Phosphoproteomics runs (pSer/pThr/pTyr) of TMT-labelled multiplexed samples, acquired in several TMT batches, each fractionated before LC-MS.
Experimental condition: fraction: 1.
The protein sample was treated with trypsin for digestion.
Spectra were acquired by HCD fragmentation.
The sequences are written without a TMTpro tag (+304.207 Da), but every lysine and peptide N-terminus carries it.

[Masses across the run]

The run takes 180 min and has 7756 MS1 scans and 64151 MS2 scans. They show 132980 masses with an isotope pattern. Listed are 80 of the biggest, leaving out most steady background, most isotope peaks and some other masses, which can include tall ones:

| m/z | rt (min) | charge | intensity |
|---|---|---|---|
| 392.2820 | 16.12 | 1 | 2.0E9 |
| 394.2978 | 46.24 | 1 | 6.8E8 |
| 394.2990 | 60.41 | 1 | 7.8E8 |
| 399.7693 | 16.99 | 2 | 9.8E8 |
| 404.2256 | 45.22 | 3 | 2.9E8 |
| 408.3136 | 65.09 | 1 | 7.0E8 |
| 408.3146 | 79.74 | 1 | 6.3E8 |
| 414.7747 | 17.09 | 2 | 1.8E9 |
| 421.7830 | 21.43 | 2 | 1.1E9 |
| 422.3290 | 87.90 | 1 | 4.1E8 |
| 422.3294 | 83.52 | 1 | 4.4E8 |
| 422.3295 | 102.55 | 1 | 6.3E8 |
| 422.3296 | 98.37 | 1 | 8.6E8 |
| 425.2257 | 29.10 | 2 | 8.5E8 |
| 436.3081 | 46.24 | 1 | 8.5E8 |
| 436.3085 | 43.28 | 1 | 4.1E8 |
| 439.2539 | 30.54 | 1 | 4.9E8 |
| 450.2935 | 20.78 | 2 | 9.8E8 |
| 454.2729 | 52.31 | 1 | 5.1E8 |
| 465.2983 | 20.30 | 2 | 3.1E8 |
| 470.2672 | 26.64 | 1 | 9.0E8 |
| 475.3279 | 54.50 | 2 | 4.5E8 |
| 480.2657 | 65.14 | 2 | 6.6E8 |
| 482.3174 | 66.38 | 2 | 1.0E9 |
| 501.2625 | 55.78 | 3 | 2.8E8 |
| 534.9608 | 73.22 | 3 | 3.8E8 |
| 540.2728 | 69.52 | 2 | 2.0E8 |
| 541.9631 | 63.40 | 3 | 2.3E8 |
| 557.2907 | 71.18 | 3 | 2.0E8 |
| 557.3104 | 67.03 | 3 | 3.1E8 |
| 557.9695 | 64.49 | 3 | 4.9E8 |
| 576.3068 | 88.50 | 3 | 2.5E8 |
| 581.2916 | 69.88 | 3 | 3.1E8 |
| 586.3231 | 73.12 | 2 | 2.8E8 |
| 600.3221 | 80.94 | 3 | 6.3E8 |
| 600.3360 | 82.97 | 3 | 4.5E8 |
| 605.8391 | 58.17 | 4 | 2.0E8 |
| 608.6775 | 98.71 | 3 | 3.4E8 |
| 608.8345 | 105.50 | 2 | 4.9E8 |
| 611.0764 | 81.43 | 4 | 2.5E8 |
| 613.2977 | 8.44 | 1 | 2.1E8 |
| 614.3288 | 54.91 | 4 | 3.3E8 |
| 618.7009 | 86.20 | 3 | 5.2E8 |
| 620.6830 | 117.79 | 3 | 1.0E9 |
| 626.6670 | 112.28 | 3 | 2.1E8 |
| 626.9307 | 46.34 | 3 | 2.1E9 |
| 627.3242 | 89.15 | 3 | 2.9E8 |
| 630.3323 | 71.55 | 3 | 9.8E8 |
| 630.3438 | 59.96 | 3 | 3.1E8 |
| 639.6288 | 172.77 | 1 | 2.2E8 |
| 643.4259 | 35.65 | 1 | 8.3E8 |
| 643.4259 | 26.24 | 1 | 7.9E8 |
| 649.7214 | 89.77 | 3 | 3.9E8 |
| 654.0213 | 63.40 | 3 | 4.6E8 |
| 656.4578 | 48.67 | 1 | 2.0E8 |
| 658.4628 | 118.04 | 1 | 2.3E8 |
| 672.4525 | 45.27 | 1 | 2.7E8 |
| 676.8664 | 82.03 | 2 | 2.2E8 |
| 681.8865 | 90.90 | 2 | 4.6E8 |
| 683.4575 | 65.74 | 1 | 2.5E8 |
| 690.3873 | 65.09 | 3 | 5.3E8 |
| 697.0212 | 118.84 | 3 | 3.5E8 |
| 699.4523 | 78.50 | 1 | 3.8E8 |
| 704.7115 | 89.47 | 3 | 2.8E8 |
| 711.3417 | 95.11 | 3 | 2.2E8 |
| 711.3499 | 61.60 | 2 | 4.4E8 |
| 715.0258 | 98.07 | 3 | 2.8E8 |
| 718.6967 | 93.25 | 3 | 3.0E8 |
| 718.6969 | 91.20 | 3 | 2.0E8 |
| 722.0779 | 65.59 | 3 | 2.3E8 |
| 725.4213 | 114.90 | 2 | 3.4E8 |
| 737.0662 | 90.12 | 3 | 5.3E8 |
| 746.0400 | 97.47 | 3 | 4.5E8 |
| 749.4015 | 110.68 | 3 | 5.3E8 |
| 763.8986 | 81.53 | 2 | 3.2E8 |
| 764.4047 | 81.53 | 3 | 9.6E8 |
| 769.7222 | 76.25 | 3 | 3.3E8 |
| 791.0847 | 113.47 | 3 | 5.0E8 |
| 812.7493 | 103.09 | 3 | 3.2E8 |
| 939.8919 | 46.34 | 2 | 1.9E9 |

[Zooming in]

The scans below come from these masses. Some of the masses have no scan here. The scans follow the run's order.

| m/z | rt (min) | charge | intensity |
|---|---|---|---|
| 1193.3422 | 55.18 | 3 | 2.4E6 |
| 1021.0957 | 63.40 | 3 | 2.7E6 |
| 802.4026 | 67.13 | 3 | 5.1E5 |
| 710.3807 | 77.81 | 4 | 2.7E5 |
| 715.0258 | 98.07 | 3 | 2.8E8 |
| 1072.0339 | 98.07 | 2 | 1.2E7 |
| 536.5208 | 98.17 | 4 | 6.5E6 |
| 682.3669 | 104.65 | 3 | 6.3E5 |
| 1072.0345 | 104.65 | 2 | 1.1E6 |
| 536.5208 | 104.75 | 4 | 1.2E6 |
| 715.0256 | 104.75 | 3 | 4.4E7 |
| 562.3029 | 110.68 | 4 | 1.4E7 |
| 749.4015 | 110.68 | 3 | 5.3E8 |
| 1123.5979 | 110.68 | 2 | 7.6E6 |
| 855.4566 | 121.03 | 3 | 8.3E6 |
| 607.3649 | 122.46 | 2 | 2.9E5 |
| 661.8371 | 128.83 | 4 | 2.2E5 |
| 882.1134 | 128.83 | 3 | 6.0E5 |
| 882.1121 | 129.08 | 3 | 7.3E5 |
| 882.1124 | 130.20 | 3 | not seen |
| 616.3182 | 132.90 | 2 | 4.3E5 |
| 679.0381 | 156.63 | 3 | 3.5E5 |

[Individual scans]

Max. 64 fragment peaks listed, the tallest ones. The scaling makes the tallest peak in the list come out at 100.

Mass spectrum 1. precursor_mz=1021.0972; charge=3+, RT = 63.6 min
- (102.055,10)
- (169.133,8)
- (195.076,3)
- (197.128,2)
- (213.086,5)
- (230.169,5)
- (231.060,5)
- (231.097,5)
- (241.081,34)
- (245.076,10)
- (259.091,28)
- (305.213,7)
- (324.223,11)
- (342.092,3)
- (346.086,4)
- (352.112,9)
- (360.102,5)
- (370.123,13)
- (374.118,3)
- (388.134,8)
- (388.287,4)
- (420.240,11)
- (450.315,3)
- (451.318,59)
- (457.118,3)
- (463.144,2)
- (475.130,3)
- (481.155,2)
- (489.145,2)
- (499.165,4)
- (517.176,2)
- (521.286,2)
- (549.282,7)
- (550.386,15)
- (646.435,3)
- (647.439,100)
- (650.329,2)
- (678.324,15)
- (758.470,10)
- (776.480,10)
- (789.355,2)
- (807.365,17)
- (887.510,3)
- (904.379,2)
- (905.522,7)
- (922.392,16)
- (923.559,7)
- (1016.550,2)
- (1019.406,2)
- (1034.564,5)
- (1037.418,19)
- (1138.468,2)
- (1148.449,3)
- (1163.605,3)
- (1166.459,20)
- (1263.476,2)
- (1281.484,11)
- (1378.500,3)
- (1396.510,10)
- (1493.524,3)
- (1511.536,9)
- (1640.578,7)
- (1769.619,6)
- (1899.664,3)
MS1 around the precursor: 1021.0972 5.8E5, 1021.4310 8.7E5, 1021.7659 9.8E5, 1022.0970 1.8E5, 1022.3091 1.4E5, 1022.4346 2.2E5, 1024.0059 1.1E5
Putative peptide: DEEEDDEDDDEEEEEEEPVK (confidence 0.99)
Peak labels:
102.055 imm. E
169.133 internal-PV-CO
197.128 internal-PV
231.060 internal-DD
231.097 internal-EE-CO
241.081 internal-EE-H2O
245.076 internal-ED
259.091 internal-EE
305.213 whole tag
324.223 y3++
342.092 internal-EDD-H2O
346.086 internal-DDD
360.102 internal-EDD
370.123 internal-EEE-H2O
374.118 internal-EED
388.134 internal-EEE
420.240 b1
451.318 y1
475.130 internal-DDED
489.145 internal-EEDD
517.176 internal-EEEE
521.286 a2
549.282 b2
550.386 y2
647.439 y3
650.329 a3
678.324 b3
758.470 y4-H2O
776.480 y4
789.355 b4-H2O
807.365 b4
887.510 y5-H2O
904.379 b5-H2O
905.522 y5
922.392 b5
1016.550 y6-H2O
1019.406 b6-H2O
1034.564 y6
1037.418 b6
1138.468 a7
1148.449 b7-H2O
1163.605 y7
1166.459 b7
1263.476 b8-H2O
1281.484 b8
1378.500 b9-H2O
1396.510 b9
1493.524 b10-H2O
1511.536 b10
1640.578 b11
1769.619 b12

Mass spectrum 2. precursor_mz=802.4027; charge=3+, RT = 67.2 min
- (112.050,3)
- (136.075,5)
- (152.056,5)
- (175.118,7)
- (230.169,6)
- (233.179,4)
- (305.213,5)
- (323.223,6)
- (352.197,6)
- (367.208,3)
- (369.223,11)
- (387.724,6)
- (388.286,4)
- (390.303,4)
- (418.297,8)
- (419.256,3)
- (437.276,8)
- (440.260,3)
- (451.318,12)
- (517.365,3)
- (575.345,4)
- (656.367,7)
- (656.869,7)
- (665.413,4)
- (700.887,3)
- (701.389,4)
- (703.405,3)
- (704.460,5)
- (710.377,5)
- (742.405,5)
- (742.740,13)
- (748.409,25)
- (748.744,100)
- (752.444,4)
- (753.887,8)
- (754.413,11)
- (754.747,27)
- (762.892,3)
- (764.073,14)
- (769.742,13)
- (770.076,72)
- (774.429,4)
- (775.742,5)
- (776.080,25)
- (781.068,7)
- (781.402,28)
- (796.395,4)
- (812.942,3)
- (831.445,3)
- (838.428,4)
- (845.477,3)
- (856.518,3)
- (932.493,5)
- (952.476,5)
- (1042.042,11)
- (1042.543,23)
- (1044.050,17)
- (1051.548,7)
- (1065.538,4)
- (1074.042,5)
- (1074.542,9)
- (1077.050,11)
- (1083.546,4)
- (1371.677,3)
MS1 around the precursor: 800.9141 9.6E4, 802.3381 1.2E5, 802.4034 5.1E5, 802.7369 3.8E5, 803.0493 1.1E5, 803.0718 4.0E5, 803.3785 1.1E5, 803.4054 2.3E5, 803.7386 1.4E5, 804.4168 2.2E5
Putative peptide: IVAERPGTNS[Phospho]TGPGPM[Oxidation]APPR (confidence 0.65); or IVAERPGT[Phospho]NSTGPGPM[Oxidation]APPR (confidence 0.15); or IVAERPGTNST[Phospho]GPGPM[Oxidation]APPR (confidence 0.05)
Peak labels (best match):
175.118 y1
305.213 whole tag
352.197 y3-NH3
369.223 y3
390.303 a1
418.297 b1
437.276 b5++
440.260 y4
517.365 b2
656.367 b10-H3PO4++
656.869 b10-H3PO4++ isotope
769.742 prec-H3PO4+++
781.068 prec-CH4SO+++
796.395 prec-H2O+++
831.445 y9-CH4SO
838.428 y8
856.518 b5-NH3
932.493 y10-CH4SO

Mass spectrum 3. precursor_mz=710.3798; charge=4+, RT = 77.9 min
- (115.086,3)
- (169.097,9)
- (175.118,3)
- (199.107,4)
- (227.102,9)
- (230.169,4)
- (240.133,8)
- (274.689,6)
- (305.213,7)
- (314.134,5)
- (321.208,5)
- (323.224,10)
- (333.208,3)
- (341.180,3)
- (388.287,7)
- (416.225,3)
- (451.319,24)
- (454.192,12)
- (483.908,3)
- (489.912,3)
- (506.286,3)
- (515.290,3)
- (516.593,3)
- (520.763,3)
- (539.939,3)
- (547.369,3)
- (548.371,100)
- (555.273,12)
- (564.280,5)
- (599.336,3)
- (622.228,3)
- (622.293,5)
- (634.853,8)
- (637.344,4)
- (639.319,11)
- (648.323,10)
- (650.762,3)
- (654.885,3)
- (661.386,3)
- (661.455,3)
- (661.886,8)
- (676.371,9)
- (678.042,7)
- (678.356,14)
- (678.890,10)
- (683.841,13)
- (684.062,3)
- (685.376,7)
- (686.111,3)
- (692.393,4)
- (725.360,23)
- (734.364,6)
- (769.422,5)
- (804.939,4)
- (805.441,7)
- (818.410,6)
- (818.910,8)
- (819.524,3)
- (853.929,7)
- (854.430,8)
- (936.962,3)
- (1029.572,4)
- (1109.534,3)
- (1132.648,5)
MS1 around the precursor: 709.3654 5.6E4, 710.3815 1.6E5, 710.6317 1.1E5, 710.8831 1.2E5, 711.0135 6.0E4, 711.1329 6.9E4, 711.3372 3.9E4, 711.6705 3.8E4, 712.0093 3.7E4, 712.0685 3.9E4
Putative peptide: RAASAAGAS[Phospho]PAATPAAPESGTIPK (confidence 0.55); or RAAS[Phospho]AAGASPAATPAAPESGTIPK (confidence 0.25)
Peak labels (best match):
169.097 internal-PA
199.107 internal-TP
227.102 internal-PE
240.133 internal-PAA
274.689 y2++
305.213 whole tag
314.134 internal-PES
341.180 internal-PAAT
451.319 y1
515.290 b9-H3PO4++
548.371 y2
555.273 b9-H2O++
564.280 b9++
599.336 b11-H3PO4++
634.853 b12-H3PO4++
639.319 b11-H2O++
648.323 b11++
661.455 y3
683.841 b12++
685.376 b13-H3PO4++
725.360 b13-H2O++
734.364 b13++
769.422 b15-H3PO4++
804.939 b16-H3PO4++
805.441 b16-H3PO4++ isotope
818.410 b15++
818.910 b15++ isotope
819.524 y5
853.929 b16++
854.430 b16++ isotope
1029.572 b9-H3PO4
1109.534 b9-H2O
1132.648 y8

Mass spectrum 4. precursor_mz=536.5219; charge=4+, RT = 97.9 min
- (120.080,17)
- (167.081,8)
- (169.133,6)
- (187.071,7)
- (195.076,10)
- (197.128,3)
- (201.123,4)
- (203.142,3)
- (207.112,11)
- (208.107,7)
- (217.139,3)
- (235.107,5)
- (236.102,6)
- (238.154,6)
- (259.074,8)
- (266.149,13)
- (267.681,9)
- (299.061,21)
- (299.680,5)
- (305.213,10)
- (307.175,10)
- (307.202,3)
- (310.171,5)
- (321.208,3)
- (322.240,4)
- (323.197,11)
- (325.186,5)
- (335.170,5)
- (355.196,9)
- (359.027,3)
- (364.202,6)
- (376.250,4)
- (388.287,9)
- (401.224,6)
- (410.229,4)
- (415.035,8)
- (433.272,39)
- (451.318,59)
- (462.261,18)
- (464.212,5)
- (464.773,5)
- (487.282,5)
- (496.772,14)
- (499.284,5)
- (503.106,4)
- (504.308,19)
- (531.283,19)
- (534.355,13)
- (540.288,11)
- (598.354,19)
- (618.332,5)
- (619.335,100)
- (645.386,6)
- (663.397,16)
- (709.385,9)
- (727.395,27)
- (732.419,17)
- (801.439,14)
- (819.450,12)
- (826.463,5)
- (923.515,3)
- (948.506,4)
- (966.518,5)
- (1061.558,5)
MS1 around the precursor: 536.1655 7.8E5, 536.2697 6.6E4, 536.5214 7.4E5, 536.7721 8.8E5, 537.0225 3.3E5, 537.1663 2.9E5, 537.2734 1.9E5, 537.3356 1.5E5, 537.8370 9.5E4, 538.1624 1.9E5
Putative peptide: QADLSFSS[Phospho]PVEM[Oxidation]K (confidence 0.98)
Peak labels:
120.080 imm. F
169.133 internal-PV-CO
187.071 internal-AD
197.128 internal-PV
201.123 internal-LS
207.112 internal-SF-CO
235.107 internal-SF
267.681 y2-CH4SO++
299.680 y2++
305.213 whole tag
355.196 y3-H2O++
364.202 y3++
433.272 b1
451.318 y1
462.261 y5++
487.282 b2-NH3
496.772 y6-H3PO4++
504.308 b2
534.355 y2-CH4SO
540.288 y7-H3PO4++
598.354 y2
619.335 b3
663.397 y3-CH4SO
709.385 y3-H2O
727.395 y3
732.419 b4
801.439 b5-H2O
819.450 b5
826.463 y4
923.515 y5
948.506 b6-H2O
966.518 b6

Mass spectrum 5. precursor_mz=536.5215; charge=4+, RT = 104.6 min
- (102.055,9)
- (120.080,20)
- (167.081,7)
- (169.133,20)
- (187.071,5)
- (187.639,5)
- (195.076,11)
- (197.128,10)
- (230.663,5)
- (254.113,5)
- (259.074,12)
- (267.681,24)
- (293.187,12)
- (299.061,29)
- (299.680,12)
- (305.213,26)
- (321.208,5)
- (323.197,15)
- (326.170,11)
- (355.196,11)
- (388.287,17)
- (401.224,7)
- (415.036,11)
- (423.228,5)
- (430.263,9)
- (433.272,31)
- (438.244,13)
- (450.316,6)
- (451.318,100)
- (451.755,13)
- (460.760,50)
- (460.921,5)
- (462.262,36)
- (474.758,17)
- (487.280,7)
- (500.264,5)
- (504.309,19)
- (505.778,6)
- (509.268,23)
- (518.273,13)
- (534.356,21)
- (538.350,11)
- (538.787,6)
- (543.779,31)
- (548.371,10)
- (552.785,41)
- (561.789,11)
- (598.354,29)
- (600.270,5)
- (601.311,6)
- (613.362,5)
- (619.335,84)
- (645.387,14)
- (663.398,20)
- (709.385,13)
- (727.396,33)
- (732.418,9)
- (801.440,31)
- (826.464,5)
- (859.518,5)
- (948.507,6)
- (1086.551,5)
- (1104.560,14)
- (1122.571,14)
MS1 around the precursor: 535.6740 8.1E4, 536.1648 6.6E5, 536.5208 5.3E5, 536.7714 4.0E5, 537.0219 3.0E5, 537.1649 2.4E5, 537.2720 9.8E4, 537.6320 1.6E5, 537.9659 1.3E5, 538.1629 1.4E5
The same precursor as scan 4, but 7 min later. A modification may sit on another residue here, which would move the fragments between the two sites. Recurring here: scan 4's b3, b4, y1, y2, y2++, y3, y4 and y5++.
Putative peptide: QADLS[Phospho]FSSPVEM[Oxidation]K (confidence 0.99)
Peak labels:
102.055 imm. E
120.080 imm. F
169.133 internal-PV-CO
187.071 internal-AD
197.128 internal-PV
267.681 y2-CH4SO++
299.680 y2++
305.213 whole tag
326.170 internal-PVE
355.196 y3-H2O++
430.263 y5-CH4SO++
433.272 b1
451.318 y1
462.262 y5++
487.280 b2-NH3
504.309 b2
505.778 y6++
534.356 y2-CH4SO
598.354 y2
619.335 b3
663.398 y3-CH4SO
709.385 y3-H2O
727.396 y3
732.418 b4
801.440 b5-H3PO4
826.464 y4
859.518 y5-CH4SO
948.507 b6-H3PO4
1122.571 b8-H3PO4

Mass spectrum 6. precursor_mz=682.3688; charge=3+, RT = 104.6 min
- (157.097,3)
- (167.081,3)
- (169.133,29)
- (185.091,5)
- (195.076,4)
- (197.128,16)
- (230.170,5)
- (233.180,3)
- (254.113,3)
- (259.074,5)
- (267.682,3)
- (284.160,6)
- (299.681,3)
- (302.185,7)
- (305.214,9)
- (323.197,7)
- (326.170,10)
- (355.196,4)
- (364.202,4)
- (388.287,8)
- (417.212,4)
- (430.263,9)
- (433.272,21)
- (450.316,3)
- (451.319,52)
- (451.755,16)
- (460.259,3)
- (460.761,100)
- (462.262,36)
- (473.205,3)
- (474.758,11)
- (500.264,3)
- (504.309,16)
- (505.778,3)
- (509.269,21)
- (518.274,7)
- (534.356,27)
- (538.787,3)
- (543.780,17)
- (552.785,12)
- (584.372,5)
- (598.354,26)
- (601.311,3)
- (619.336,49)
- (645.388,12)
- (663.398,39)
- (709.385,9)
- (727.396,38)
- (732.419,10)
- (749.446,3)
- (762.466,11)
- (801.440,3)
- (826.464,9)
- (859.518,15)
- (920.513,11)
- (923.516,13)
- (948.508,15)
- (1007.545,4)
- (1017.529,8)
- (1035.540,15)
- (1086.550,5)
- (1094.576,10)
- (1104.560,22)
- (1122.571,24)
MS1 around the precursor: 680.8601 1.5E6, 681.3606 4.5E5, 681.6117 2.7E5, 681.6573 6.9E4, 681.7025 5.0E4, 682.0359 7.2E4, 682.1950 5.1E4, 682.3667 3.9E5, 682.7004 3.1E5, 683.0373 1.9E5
Compared with scan 5, the neutral mass is about 97.97 Da lighter. Recurring here: scan 5's b4, y1, y2, y2++, y3, y4, y5++ and y6++.
Putative peptide: QADLS[Dehydrated]FSSPVEM[Oxidation]K (confidence 0.85); or QADLSFS[Dehydrated]SPVEM[Oxidation]K (confidence 0.05)
Peak labels (best match):
157.097 internal-SP-CO
167.081 internal-SP-H2O
169.133 internal-PV-CO
185.091 internal-SP
197.128 internal-PV
267.682 y2-CH4SO++
284.160 internal-SPV
299.681 y2++
305.214 whole tag
326.170 internal-PVE
355.196 y3-H2O++
364.202 y3++
417.212 internal-LS[Dehydrated]FS
430.263 y5-CH4SO++
433.272 b1
451.319 y1
462.262 y5++
473.205 internal-PVEM[Oxidation]
504.309 b2
505.778 y6++
534.356 y2-CH4SO
598.354 y2
619.336 b3
663.398 y3-CH4SO
709.385 y3-H2O
727.396 y3
732.419 b4
762.466 y4-CH4SO
801.440 b5
826.464 y4
859.518 y5-CH4SO
920.513 a6
923.516 y5
948.508 b6
1007.545 a7
1017.529 b7-H2O
1035.540 b7
1094.576 a8
1104.560 b8-H2O
1122.571 b8

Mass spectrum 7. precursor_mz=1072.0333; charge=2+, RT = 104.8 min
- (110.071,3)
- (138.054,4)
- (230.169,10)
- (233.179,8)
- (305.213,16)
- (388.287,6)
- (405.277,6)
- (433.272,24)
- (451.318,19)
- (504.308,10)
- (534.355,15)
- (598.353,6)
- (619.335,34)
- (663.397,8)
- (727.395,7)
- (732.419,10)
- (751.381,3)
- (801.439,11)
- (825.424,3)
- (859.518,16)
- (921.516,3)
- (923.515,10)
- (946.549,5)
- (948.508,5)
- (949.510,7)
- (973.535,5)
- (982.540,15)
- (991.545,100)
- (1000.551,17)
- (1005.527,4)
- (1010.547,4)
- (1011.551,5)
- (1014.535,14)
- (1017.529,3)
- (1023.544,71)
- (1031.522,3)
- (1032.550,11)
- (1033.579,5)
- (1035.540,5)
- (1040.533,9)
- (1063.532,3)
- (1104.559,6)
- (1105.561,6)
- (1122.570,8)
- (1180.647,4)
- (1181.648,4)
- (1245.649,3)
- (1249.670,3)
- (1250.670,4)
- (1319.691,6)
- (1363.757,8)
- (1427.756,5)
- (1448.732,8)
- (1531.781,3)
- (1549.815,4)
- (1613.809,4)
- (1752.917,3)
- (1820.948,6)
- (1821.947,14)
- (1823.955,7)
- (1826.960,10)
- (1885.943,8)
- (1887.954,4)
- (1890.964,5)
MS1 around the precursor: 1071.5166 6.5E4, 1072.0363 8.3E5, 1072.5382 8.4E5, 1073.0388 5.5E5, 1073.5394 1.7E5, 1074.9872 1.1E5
Same neutral mass as scan 5, at another charge and at about the same time. Shared peaks include that scan's b1, b2, b3, b4, y1, y2 and y3.
Putative peptide: QADLS[Phospho]FSSPVEM[Oxidation]K (confidence 0.80); or QADLSFS[Phospho]SPVEM[Oxidation]K (confidence 0.15)
Peak labels (best match):
305.213 whole tag
405.277 a1
433.272 b1
451.318 y1
504.308 b2
534.355 y2-CH4SO
598.353 y2
619.335 b3
663.397 y3-CH4SO
727.395 y3
732.419 b4
801.439 b5-H3PO4
859.518 y5-CH4SO
923.515 y5
946.549 y6-CH4SO
948.508 b6-H3PO4
1010.547 y6
1011.551 y6 isotope
1033.579 y7-CH4SO
1035.540 b7-H3PO4
1122.570 b8-H3PO4
1180.647 y8-CH4SO
1181.648 y8-CH4SO isotope

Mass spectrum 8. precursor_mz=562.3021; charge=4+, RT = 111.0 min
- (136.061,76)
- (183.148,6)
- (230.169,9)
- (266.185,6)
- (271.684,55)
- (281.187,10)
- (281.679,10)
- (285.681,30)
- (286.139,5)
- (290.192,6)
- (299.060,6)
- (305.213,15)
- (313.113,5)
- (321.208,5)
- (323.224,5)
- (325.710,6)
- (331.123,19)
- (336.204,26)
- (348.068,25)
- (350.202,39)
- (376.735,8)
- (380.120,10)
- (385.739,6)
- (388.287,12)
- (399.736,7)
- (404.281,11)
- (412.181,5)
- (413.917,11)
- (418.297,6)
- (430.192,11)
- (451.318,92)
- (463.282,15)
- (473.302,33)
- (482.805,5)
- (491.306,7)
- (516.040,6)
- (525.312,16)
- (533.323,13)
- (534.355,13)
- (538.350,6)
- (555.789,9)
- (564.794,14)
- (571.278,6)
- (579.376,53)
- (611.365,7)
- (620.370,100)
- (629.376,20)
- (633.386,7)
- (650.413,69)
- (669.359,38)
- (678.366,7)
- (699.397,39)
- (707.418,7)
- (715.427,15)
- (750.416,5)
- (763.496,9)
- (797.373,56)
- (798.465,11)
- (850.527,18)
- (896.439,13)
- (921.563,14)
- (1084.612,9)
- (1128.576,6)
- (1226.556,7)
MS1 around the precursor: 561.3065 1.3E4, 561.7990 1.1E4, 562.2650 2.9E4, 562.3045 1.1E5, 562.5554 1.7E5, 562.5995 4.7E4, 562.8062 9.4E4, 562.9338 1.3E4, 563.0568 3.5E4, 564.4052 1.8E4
Putative peptide: VS[Phospho]PEVGSADVASIAQK (confidence 0.98)
Peak labels:
281.679 y2-NH3++
286.139 internal-EVG
290.192 y2++
305.213 whole tag
325.710 y3++
331.123 internal-GSAD
404.281 b1
451.318 y1
473.302 b2-H3PO4
571.278 b2
579.376 y2
633.386 y3-NH3
650.413 y3
699.397 b4-H3PO4
763.496 y4
797.373 b4
798.465 b5-H3PO4
850.527 y5
896.439 b5
921.563 y6
1128.576 b9-H3PO4
1226.556 b9

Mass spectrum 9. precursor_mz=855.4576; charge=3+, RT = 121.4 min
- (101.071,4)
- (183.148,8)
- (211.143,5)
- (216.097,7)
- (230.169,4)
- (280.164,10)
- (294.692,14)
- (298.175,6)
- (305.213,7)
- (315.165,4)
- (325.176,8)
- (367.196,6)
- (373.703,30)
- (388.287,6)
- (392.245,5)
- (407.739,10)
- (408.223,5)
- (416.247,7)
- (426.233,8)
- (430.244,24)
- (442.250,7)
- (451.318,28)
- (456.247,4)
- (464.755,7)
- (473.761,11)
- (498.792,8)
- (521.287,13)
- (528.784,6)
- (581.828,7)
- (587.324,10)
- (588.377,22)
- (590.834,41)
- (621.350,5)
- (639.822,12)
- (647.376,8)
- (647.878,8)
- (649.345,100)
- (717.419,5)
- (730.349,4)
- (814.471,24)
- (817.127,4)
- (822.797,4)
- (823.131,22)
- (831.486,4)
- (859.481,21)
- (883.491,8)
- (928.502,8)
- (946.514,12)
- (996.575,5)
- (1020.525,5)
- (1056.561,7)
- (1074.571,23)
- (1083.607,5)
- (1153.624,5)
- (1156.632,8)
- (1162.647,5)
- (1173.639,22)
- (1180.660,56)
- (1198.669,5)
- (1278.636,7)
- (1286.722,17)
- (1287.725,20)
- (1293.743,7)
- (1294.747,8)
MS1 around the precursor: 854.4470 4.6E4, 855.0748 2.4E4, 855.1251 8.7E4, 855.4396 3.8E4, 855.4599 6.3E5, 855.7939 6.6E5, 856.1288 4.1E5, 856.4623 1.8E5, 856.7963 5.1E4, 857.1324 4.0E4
Putative peptide: SEQPLSQVLPSLS[Phospho]PEHK (confidence 0.99)
Peak labels:
101.071 imm. Q
183.148 internal-PL-CO
211.143 internal-PL
216.097 internal-SQ
280.164 internal-PLS-H2O
294.692 y2++
298.175 internal-PLS
305.213 whole tag
315.165 internal-SQV
392.245 b1
407.739 y4++
426.233 internal-QPLS
442.250 y5-H3PO4++
451.318 y1
498.792 y6-H3PO4++
521.287 b2
588.377 y2
590.834 y8-H3PO4++
621.350 a3
639.822 y8++
647.376 y9-H3PO4++
647.878 y9-H3PO4++ isotope
649.345 b3
717.419 y3
814.471 y4
822.797 prec-H3PO4+++
831.486 a5
859.481 b5
883.491 y5-H3PO4
928.502 b6-H2O
946.514 b6
996.575 y6-H3PO4
1056.561 b7-H2O
1074.571 b7
1083.607 y7-H3PO4
1173.639 b8
1180.660 y8-H3PO4
1278.636 y8
1286.722 b9
1287.725 b9 isotope
1293.743 y9-H3PO4
1294.747 y9-H3PO4 isotope

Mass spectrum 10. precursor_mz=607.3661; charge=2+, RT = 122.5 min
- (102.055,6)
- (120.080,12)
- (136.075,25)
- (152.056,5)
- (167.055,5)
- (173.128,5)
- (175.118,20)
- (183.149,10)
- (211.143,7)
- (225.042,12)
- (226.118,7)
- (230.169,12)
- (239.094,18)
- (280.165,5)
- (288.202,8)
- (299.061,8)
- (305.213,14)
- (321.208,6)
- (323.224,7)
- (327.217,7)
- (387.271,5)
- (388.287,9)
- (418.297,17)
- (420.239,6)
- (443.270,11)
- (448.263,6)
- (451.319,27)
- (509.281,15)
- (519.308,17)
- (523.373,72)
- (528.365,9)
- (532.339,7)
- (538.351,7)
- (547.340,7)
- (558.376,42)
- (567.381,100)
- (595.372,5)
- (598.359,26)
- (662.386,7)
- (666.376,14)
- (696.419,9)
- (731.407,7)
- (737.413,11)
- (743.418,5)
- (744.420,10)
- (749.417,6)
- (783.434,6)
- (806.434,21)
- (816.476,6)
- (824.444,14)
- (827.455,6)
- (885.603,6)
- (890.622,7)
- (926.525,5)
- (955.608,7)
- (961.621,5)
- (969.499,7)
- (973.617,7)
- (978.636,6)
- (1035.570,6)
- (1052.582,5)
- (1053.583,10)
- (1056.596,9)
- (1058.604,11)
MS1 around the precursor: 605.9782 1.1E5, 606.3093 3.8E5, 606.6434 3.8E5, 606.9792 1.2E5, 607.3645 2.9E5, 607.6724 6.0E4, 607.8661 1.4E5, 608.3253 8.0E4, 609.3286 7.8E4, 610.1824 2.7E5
Putative peptide: no confident match

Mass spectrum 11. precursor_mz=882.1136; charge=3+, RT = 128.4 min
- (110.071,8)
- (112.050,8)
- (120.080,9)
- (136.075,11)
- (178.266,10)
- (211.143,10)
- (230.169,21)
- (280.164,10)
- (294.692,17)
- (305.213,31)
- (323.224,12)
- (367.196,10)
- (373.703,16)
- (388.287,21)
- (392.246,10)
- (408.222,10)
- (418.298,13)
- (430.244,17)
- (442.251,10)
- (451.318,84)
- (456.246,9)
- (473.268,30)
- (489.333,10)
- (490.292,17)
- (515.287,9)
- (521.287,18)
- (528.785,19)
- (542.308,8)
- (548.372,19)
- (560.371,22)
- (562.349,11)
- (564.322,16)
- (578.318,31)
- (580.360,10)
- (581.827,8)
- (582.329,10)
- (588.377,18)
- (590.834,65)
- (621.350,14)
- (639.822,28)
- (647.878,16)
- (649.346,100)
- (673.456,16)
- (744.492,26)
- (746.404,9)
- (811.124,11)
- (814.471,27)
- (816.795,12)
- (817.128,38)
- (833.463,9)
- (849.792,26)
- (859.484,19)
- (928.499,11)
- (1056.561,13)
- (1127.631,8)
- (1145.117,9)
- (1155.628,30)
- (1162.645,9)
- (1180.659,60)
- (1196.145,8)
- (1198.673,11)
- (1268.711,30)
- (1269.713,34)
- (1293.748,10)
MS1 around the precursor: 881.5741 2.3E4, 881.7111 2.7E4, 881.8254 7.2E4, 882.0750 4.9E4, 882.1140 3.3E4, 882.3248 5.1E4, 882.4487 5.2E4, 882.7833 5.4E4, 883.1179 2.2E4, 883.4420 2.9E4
Compared with scan 9, this peptide measures about 79.97 Da heavier. Recurring here: scan 9's b2, b3, b5, y1, y2, y2++, y4 and y8++.
Putative peptide: SEQPLS[Phospho]QVLPSLS[Phospho]PEHK (confidence 0.95)
Peak labels:
110.071 imm. H
211.143 internal-PL
294.692 y2++
305.213 whole tag
392.246 b1
442.251 y5-H3PO4++
451.318 y1
521.287 b2
542.308 y7-H3PO4++
588.377 y2
590.834 y8-H3PO4++
621.350 a3
639.822 y8++
649.346 b3
746.404 b4
814.471 y4
859.484 b5
928.499 b6-H3PO4
1056.561 b7-H3PO4
1155.628 b8-H3PO4
1180.659 y8-H3PO4
1268.711 b9-H3PO4
1269.713 b9-H3PO4 isotope
1293.748 y9-H3PO4

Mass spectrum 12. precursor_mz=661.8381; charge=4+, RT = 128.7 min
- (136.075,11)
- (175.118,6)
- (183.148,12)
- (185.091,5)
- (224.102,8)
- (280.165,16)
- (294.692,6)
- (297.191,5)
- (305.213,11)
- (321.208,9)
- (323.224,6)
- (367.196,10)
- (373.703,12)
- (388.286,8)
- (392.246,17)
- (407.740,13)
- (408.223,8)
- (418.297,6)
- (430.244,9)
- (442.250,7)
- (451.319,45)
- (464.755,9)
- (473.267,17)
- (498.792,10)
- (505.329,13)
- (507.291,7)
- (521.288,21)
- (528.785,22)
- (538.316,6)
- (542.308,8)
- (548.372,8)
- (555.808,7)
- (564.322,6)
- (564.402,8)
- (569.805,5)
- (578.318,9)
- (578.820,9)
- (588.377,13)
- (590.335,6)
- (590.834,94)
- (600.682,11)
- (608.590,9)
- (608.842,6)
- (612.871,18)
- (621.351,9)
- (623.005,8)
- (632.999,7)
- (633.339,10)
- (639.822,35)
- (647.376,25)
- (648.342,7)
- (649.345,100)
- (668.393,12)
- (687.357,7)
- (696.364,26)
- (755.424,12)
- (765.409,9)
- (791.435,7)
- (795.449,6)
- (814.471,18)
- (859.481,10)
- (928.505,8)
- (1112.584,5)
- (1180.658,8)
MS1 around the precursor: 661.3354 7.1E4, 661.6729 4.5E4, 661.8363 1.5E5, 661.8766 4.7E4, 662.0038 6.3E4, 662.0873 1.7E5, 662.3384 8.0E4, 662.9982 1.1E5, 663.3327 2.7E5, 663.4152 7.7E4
The same neutral mass as scan 11, in a different charge state and at about the same time. The peaks in common include scan 11's b2, b3, b5, y1, y2, y2++, y4 and y8++.
Putative peptide: SEQPLS[Phospho]QVLPSLS[Phospho]PEHK (confidence 0.99)
Peak labels:
185.091 internal-PS
294.692 y2++
305.213 whole tag
392.246 b1
407.740 y4++
442.250 y5-H3PO4++
451.319 y1
498.792 y6-H3PO4++
521.288 b2
542.308 y7-H3PO4++
588.377 y2
590.834 y8-H3PO4++
621.351 a3
639.822 y8++
647.376 y9-H3PO4++
649.345 b3
687.357 y9-H2O++
696.364 y9++
814.471 y4
859.481 b5
928.505 b6-H3PO4
1180.658 y8-H3PO4

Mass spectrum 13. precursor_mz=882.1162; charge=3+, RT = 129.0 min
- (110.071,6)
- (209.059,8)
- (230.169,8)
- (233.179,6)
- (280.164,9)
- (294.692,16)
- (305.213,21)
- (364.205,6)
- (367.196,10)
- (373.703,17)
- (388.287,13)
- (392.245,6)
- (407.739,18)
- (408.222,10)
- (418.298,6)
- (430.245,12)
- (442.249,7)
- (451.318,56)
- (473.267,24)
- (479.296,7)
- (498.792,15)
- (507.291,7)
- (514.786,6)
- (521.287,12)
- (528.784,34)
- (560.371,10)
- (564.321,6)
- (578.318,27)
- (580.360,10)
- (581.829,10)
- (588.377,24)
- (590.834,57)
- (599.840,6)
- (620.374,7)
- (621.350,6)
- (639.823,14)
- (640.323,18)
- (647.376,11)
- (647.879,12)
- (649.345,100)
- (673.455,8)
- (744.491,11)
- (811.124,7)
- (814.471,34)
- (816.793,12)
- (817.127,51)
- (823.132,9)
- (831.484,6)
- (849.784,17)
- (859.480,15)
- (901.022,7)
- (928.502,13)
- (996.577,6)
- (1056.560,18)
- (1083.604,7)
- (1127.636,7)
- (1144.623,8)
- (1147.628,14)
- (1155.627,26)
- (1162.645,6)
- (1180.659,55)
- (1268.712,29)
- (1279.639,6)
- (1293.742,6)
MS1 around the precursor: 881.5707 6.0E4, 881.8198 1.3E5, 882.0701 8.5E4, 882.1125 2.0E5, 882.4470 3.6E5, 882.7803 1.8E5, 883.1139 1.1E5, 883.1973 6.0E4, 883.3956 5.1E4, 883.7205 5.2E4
The same neutral mass as scan 12, in a different charge state and at about the same time. Shared peaks include that scan's b3, b5, y1, y2, y2++, y4, y4++ and y8++.
Putative peptide: SEQPLS[Phospho]QVLPSLS[Phospho]PEHK (confidence 0.98)
Peak labels:
110.071 imm. H
294.692 y2++
305.213 whole tag
392.245 b1
407.739 y4++
442.249 y5-H3PO4++
451.318 y1
498.792 y6-H3PO4++
521.287 b2
588.377 y2
590.834 y8-H3PO4++
621.350 a3
639.823 y8++
640.323 y8++ isotope
647.376 y9-H3PO4++
647.879 y9-H3PO4++ isotope
649.345 b3
814.471 y4
831.484 a5
859.480 b5
928.502 b6-H3PO4
996.577 y6-H3PO4
1056.560 b7-H3PO4
1083.604 y7-H3PO4
1155.627 b8-H3PO4
1180.659 y8-H3PO4
1268.712 b9-H3PO4
1293.742 y9-H3PO4

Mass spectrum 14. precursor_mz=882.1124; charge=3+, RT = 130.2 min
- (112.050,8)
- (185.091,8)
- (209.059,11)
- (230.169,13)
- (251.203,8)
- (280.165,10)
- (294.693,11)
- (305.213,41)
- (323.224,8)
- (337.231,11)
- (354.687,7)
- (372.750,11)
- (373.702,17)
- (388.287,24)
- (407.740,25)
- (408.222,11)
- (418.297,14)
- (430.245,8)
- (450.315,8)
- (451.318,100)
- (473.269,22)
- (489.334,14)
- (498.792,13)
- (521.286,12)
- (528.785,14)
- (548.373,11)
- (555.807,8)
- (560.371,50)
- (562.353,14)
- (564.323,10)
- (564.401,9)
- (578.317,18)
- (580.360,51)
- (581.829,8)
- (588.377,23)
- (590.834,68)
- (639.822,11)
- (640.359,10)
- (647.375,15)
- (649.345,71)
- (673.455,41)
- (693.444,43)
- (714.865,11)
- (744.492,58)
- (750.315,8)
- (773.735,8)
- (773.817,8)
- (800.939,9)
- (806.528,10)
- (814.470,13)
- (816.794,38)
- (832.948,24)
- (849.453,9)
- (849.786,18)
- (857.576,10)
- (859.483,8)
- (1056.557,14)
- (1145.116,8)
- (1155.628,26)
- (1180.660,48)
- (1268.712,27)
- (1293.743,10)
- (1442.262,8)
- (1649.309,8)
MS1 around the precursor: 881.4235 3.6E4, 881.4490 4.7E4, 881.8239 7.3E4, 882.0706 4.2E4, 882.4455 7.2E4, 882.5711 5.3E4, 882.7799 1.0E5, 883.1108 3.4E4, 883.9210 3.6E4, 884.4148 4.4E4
The same precursor as scan 11, but 2 min later. The peaks in common include scan 11's b2, b3, b5, y1, y2, y2++, y4 and y8++.
Putative peptide: SEQPLS[Phospho]QVLPSLS[Phospho]PEHK (confidence 0.95)
Peak labels:
185.091 internal-PS
294.693 y2++
305.213 whole tag
407.740 y4++
451.318 y1
498.792 y6-H3PO4++
521.286 b2
588.377 y2
590.834 y8-H3PO4++
639.822 y8++
647.375 y9-H3PO4++
649.345 b3
814.470 y4
849.453 prec-H3PO4+++
849.786 prec-H3PO4+++ isotope
859.483 b5
1056.557 b7-H3PO4
1155.628 b8-H3PO4
1180.660 y8-H3PO4
1268.712 b9-H3PO4
1293.743 y9-H3PO4

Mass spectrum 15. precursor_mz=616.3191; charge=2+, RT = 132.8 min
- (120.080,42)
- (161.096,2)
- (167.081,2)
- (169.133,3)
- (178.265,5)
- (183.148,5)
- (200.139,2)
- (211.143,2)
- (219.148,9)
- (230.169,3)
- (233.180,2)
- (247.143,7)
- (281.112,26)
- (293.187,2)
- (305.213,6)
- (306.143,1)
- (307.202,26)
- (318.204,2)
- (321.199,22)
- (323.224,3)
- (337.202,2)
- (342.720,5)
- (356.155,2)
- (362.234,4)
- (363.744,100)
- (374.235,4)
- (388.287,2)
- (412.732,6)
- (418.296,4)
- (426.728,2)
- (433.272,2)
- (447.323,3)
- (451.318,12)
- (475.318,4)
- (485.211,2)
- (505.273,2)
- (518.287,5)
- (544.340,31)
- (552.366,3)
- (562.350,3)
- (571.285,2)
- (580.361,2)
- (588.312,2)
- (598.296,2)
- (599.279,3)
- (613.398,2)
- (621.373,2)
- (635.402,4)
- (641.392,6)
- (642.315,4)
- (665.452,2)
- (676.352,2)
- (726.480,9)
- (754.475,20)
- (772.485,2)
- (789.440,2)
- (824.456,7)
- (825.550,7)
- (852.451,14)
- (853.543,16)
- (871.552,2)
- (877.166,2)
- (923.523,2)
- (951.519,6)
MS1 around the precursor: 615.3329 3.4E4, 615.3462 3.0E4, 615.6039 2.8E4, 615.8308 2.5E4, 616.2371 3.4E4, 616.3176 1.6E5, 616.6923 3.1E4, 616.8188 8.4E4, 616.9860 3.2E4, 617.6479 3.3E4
Putative peptide: GIS[Phospho]PIVFD (confidence 0.99)
Peak labels:
120.080 imm. F
281.112 y2
305.213 whole tag
362.234 b1
447.323 a2
475.318 b2
544.340 b3-H3PO4
641.392 b4-H3PO4
642.315 b3
754.475 b5-H3PO4
824.456 a5
852.451 b5
853.543 b6-H3PO4
923.523 a6
951.519 b6

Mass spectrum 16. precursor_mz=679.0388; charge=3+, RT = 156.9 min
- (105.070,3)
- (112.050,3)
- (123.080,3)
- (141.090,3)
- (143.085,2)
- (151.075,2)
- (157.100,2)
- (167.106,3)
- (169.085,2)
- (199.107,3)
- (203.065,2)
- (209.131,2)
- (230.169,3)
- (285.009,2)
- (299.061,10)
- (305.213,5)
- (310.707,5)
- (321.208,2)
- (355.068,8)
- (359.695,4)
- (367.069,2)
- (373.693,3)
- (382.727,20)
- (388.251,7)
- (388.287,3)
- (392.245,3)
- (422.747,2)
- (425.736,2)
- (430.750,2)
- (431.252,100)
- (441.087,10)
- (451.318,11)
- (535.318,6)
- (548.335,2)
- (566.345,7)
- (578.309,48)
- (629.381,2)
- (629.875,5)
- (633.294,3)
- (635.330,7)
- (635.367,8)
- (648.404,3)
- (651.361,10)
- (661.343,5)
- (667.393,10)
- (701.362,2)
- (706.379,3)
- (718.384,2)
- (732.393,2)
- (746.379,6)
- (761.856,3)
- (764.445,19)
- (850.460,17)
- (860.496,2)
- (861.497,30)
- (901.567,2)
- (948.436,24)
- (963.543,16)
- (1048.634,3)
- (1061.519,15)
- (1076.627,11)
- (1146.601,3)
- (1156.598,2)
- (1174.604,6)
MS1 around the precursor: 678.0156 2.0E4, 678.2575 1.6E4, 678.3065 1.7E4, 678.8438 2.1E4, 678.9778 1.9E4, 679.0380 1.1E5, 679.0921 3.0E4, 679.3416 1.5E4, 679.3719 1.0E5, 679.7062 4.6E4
Putative peptide: T[Phospho]FISDLLPPTDK (confidence 0.99)
Peak labels:
199.107 internal-PT
203.065 internal-SD
305.213 whole tag
382.727 y4++
431.252 y5++
451.318 y1
535.318 b2-H3PO4
548.335 y2-H2O
566.345 y2
633.294 b2
648.404 b3-H3PO4
667.393 y3
718.384 a3
746.379 b3
764.445 y4
850.460 b5-H3PO4
861.497 y5
948.436 b5
963.543 b6-H3PO4
1061.519 b6
1076.627 b7-H3PO4
1156.598 b7-H2O
1174.604 b7

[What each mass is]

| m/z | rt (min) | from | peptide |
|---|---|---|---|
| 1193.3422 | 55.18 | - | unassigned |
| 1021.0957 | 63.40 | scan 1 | DEEEDDEDDDEEEEEEEPVK |
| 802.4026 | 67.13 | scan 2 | IVAERPGTNS[Phospho]TGPGPM[Oxidation]APPR (site uncertain) |
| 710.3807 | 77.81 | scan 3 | RAASAAGAS[Phospho]PAATPAAPESGTIPK (uncertain) |
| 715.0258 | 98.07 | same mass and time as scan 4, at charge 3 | QADLSFSS[Phospho]PVEM[Oxidation]K |
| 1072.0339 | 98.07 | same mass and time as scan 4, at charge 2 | QADLSFSS[Phospho]PVEM[Oxidation]K |
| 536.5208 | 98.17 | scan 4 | QADLSFSS[Phospho]PVEM[Oxidation]K |
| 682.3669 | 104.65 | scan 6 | QADLS[Dehydrated]FSSPVEM[Oxidation]K (site uncertain) |
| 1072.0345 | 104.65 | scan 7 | QADLS[Phospho]FSSPVEM[Oxidation]K (site uncertain) |
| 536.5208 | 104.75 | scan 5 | QADLS[Phospho]FSSPVEM[Oxidation]K |
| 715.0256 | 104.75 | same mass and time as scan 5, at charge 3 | QADLS[Phospho]FSSPVEM[Oxidation]K |
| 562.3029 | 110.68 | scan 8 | VS[Phospho]PEVGSADVASIAQK |
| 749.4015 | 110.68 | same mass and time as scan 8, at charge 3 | VS[Phospho]PEVGSADVASIAQK |
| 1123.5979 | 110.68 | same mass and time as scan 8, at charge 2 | VS[Phospho]PEVGSADVASIAQK |
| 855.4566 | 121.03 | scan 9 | SEQPLSQVLPSLS[Phospho]PEHK |
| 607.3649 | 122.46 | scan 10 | unassigned |
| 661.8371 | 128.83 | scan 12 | SEQPLS[Phospho]QVLPSLS[Phospho]PEHK |
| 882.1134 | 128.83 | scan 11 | SEQPLS[Phospho]QVLPSLS[Phospho]PEHK |
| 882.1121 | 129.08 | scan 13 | SEQPLS[Phospho]QVLPSLS[Phospho]PEHK |
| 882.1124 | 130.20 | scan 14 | SEQPLS[Phospho]QVLPSLS[Phospho]PEHK |
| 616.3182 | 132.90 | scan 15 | GIS[Phospho]PIVFD |
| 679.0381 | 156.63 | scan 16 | T[Phospho]FISDLLPPTDK |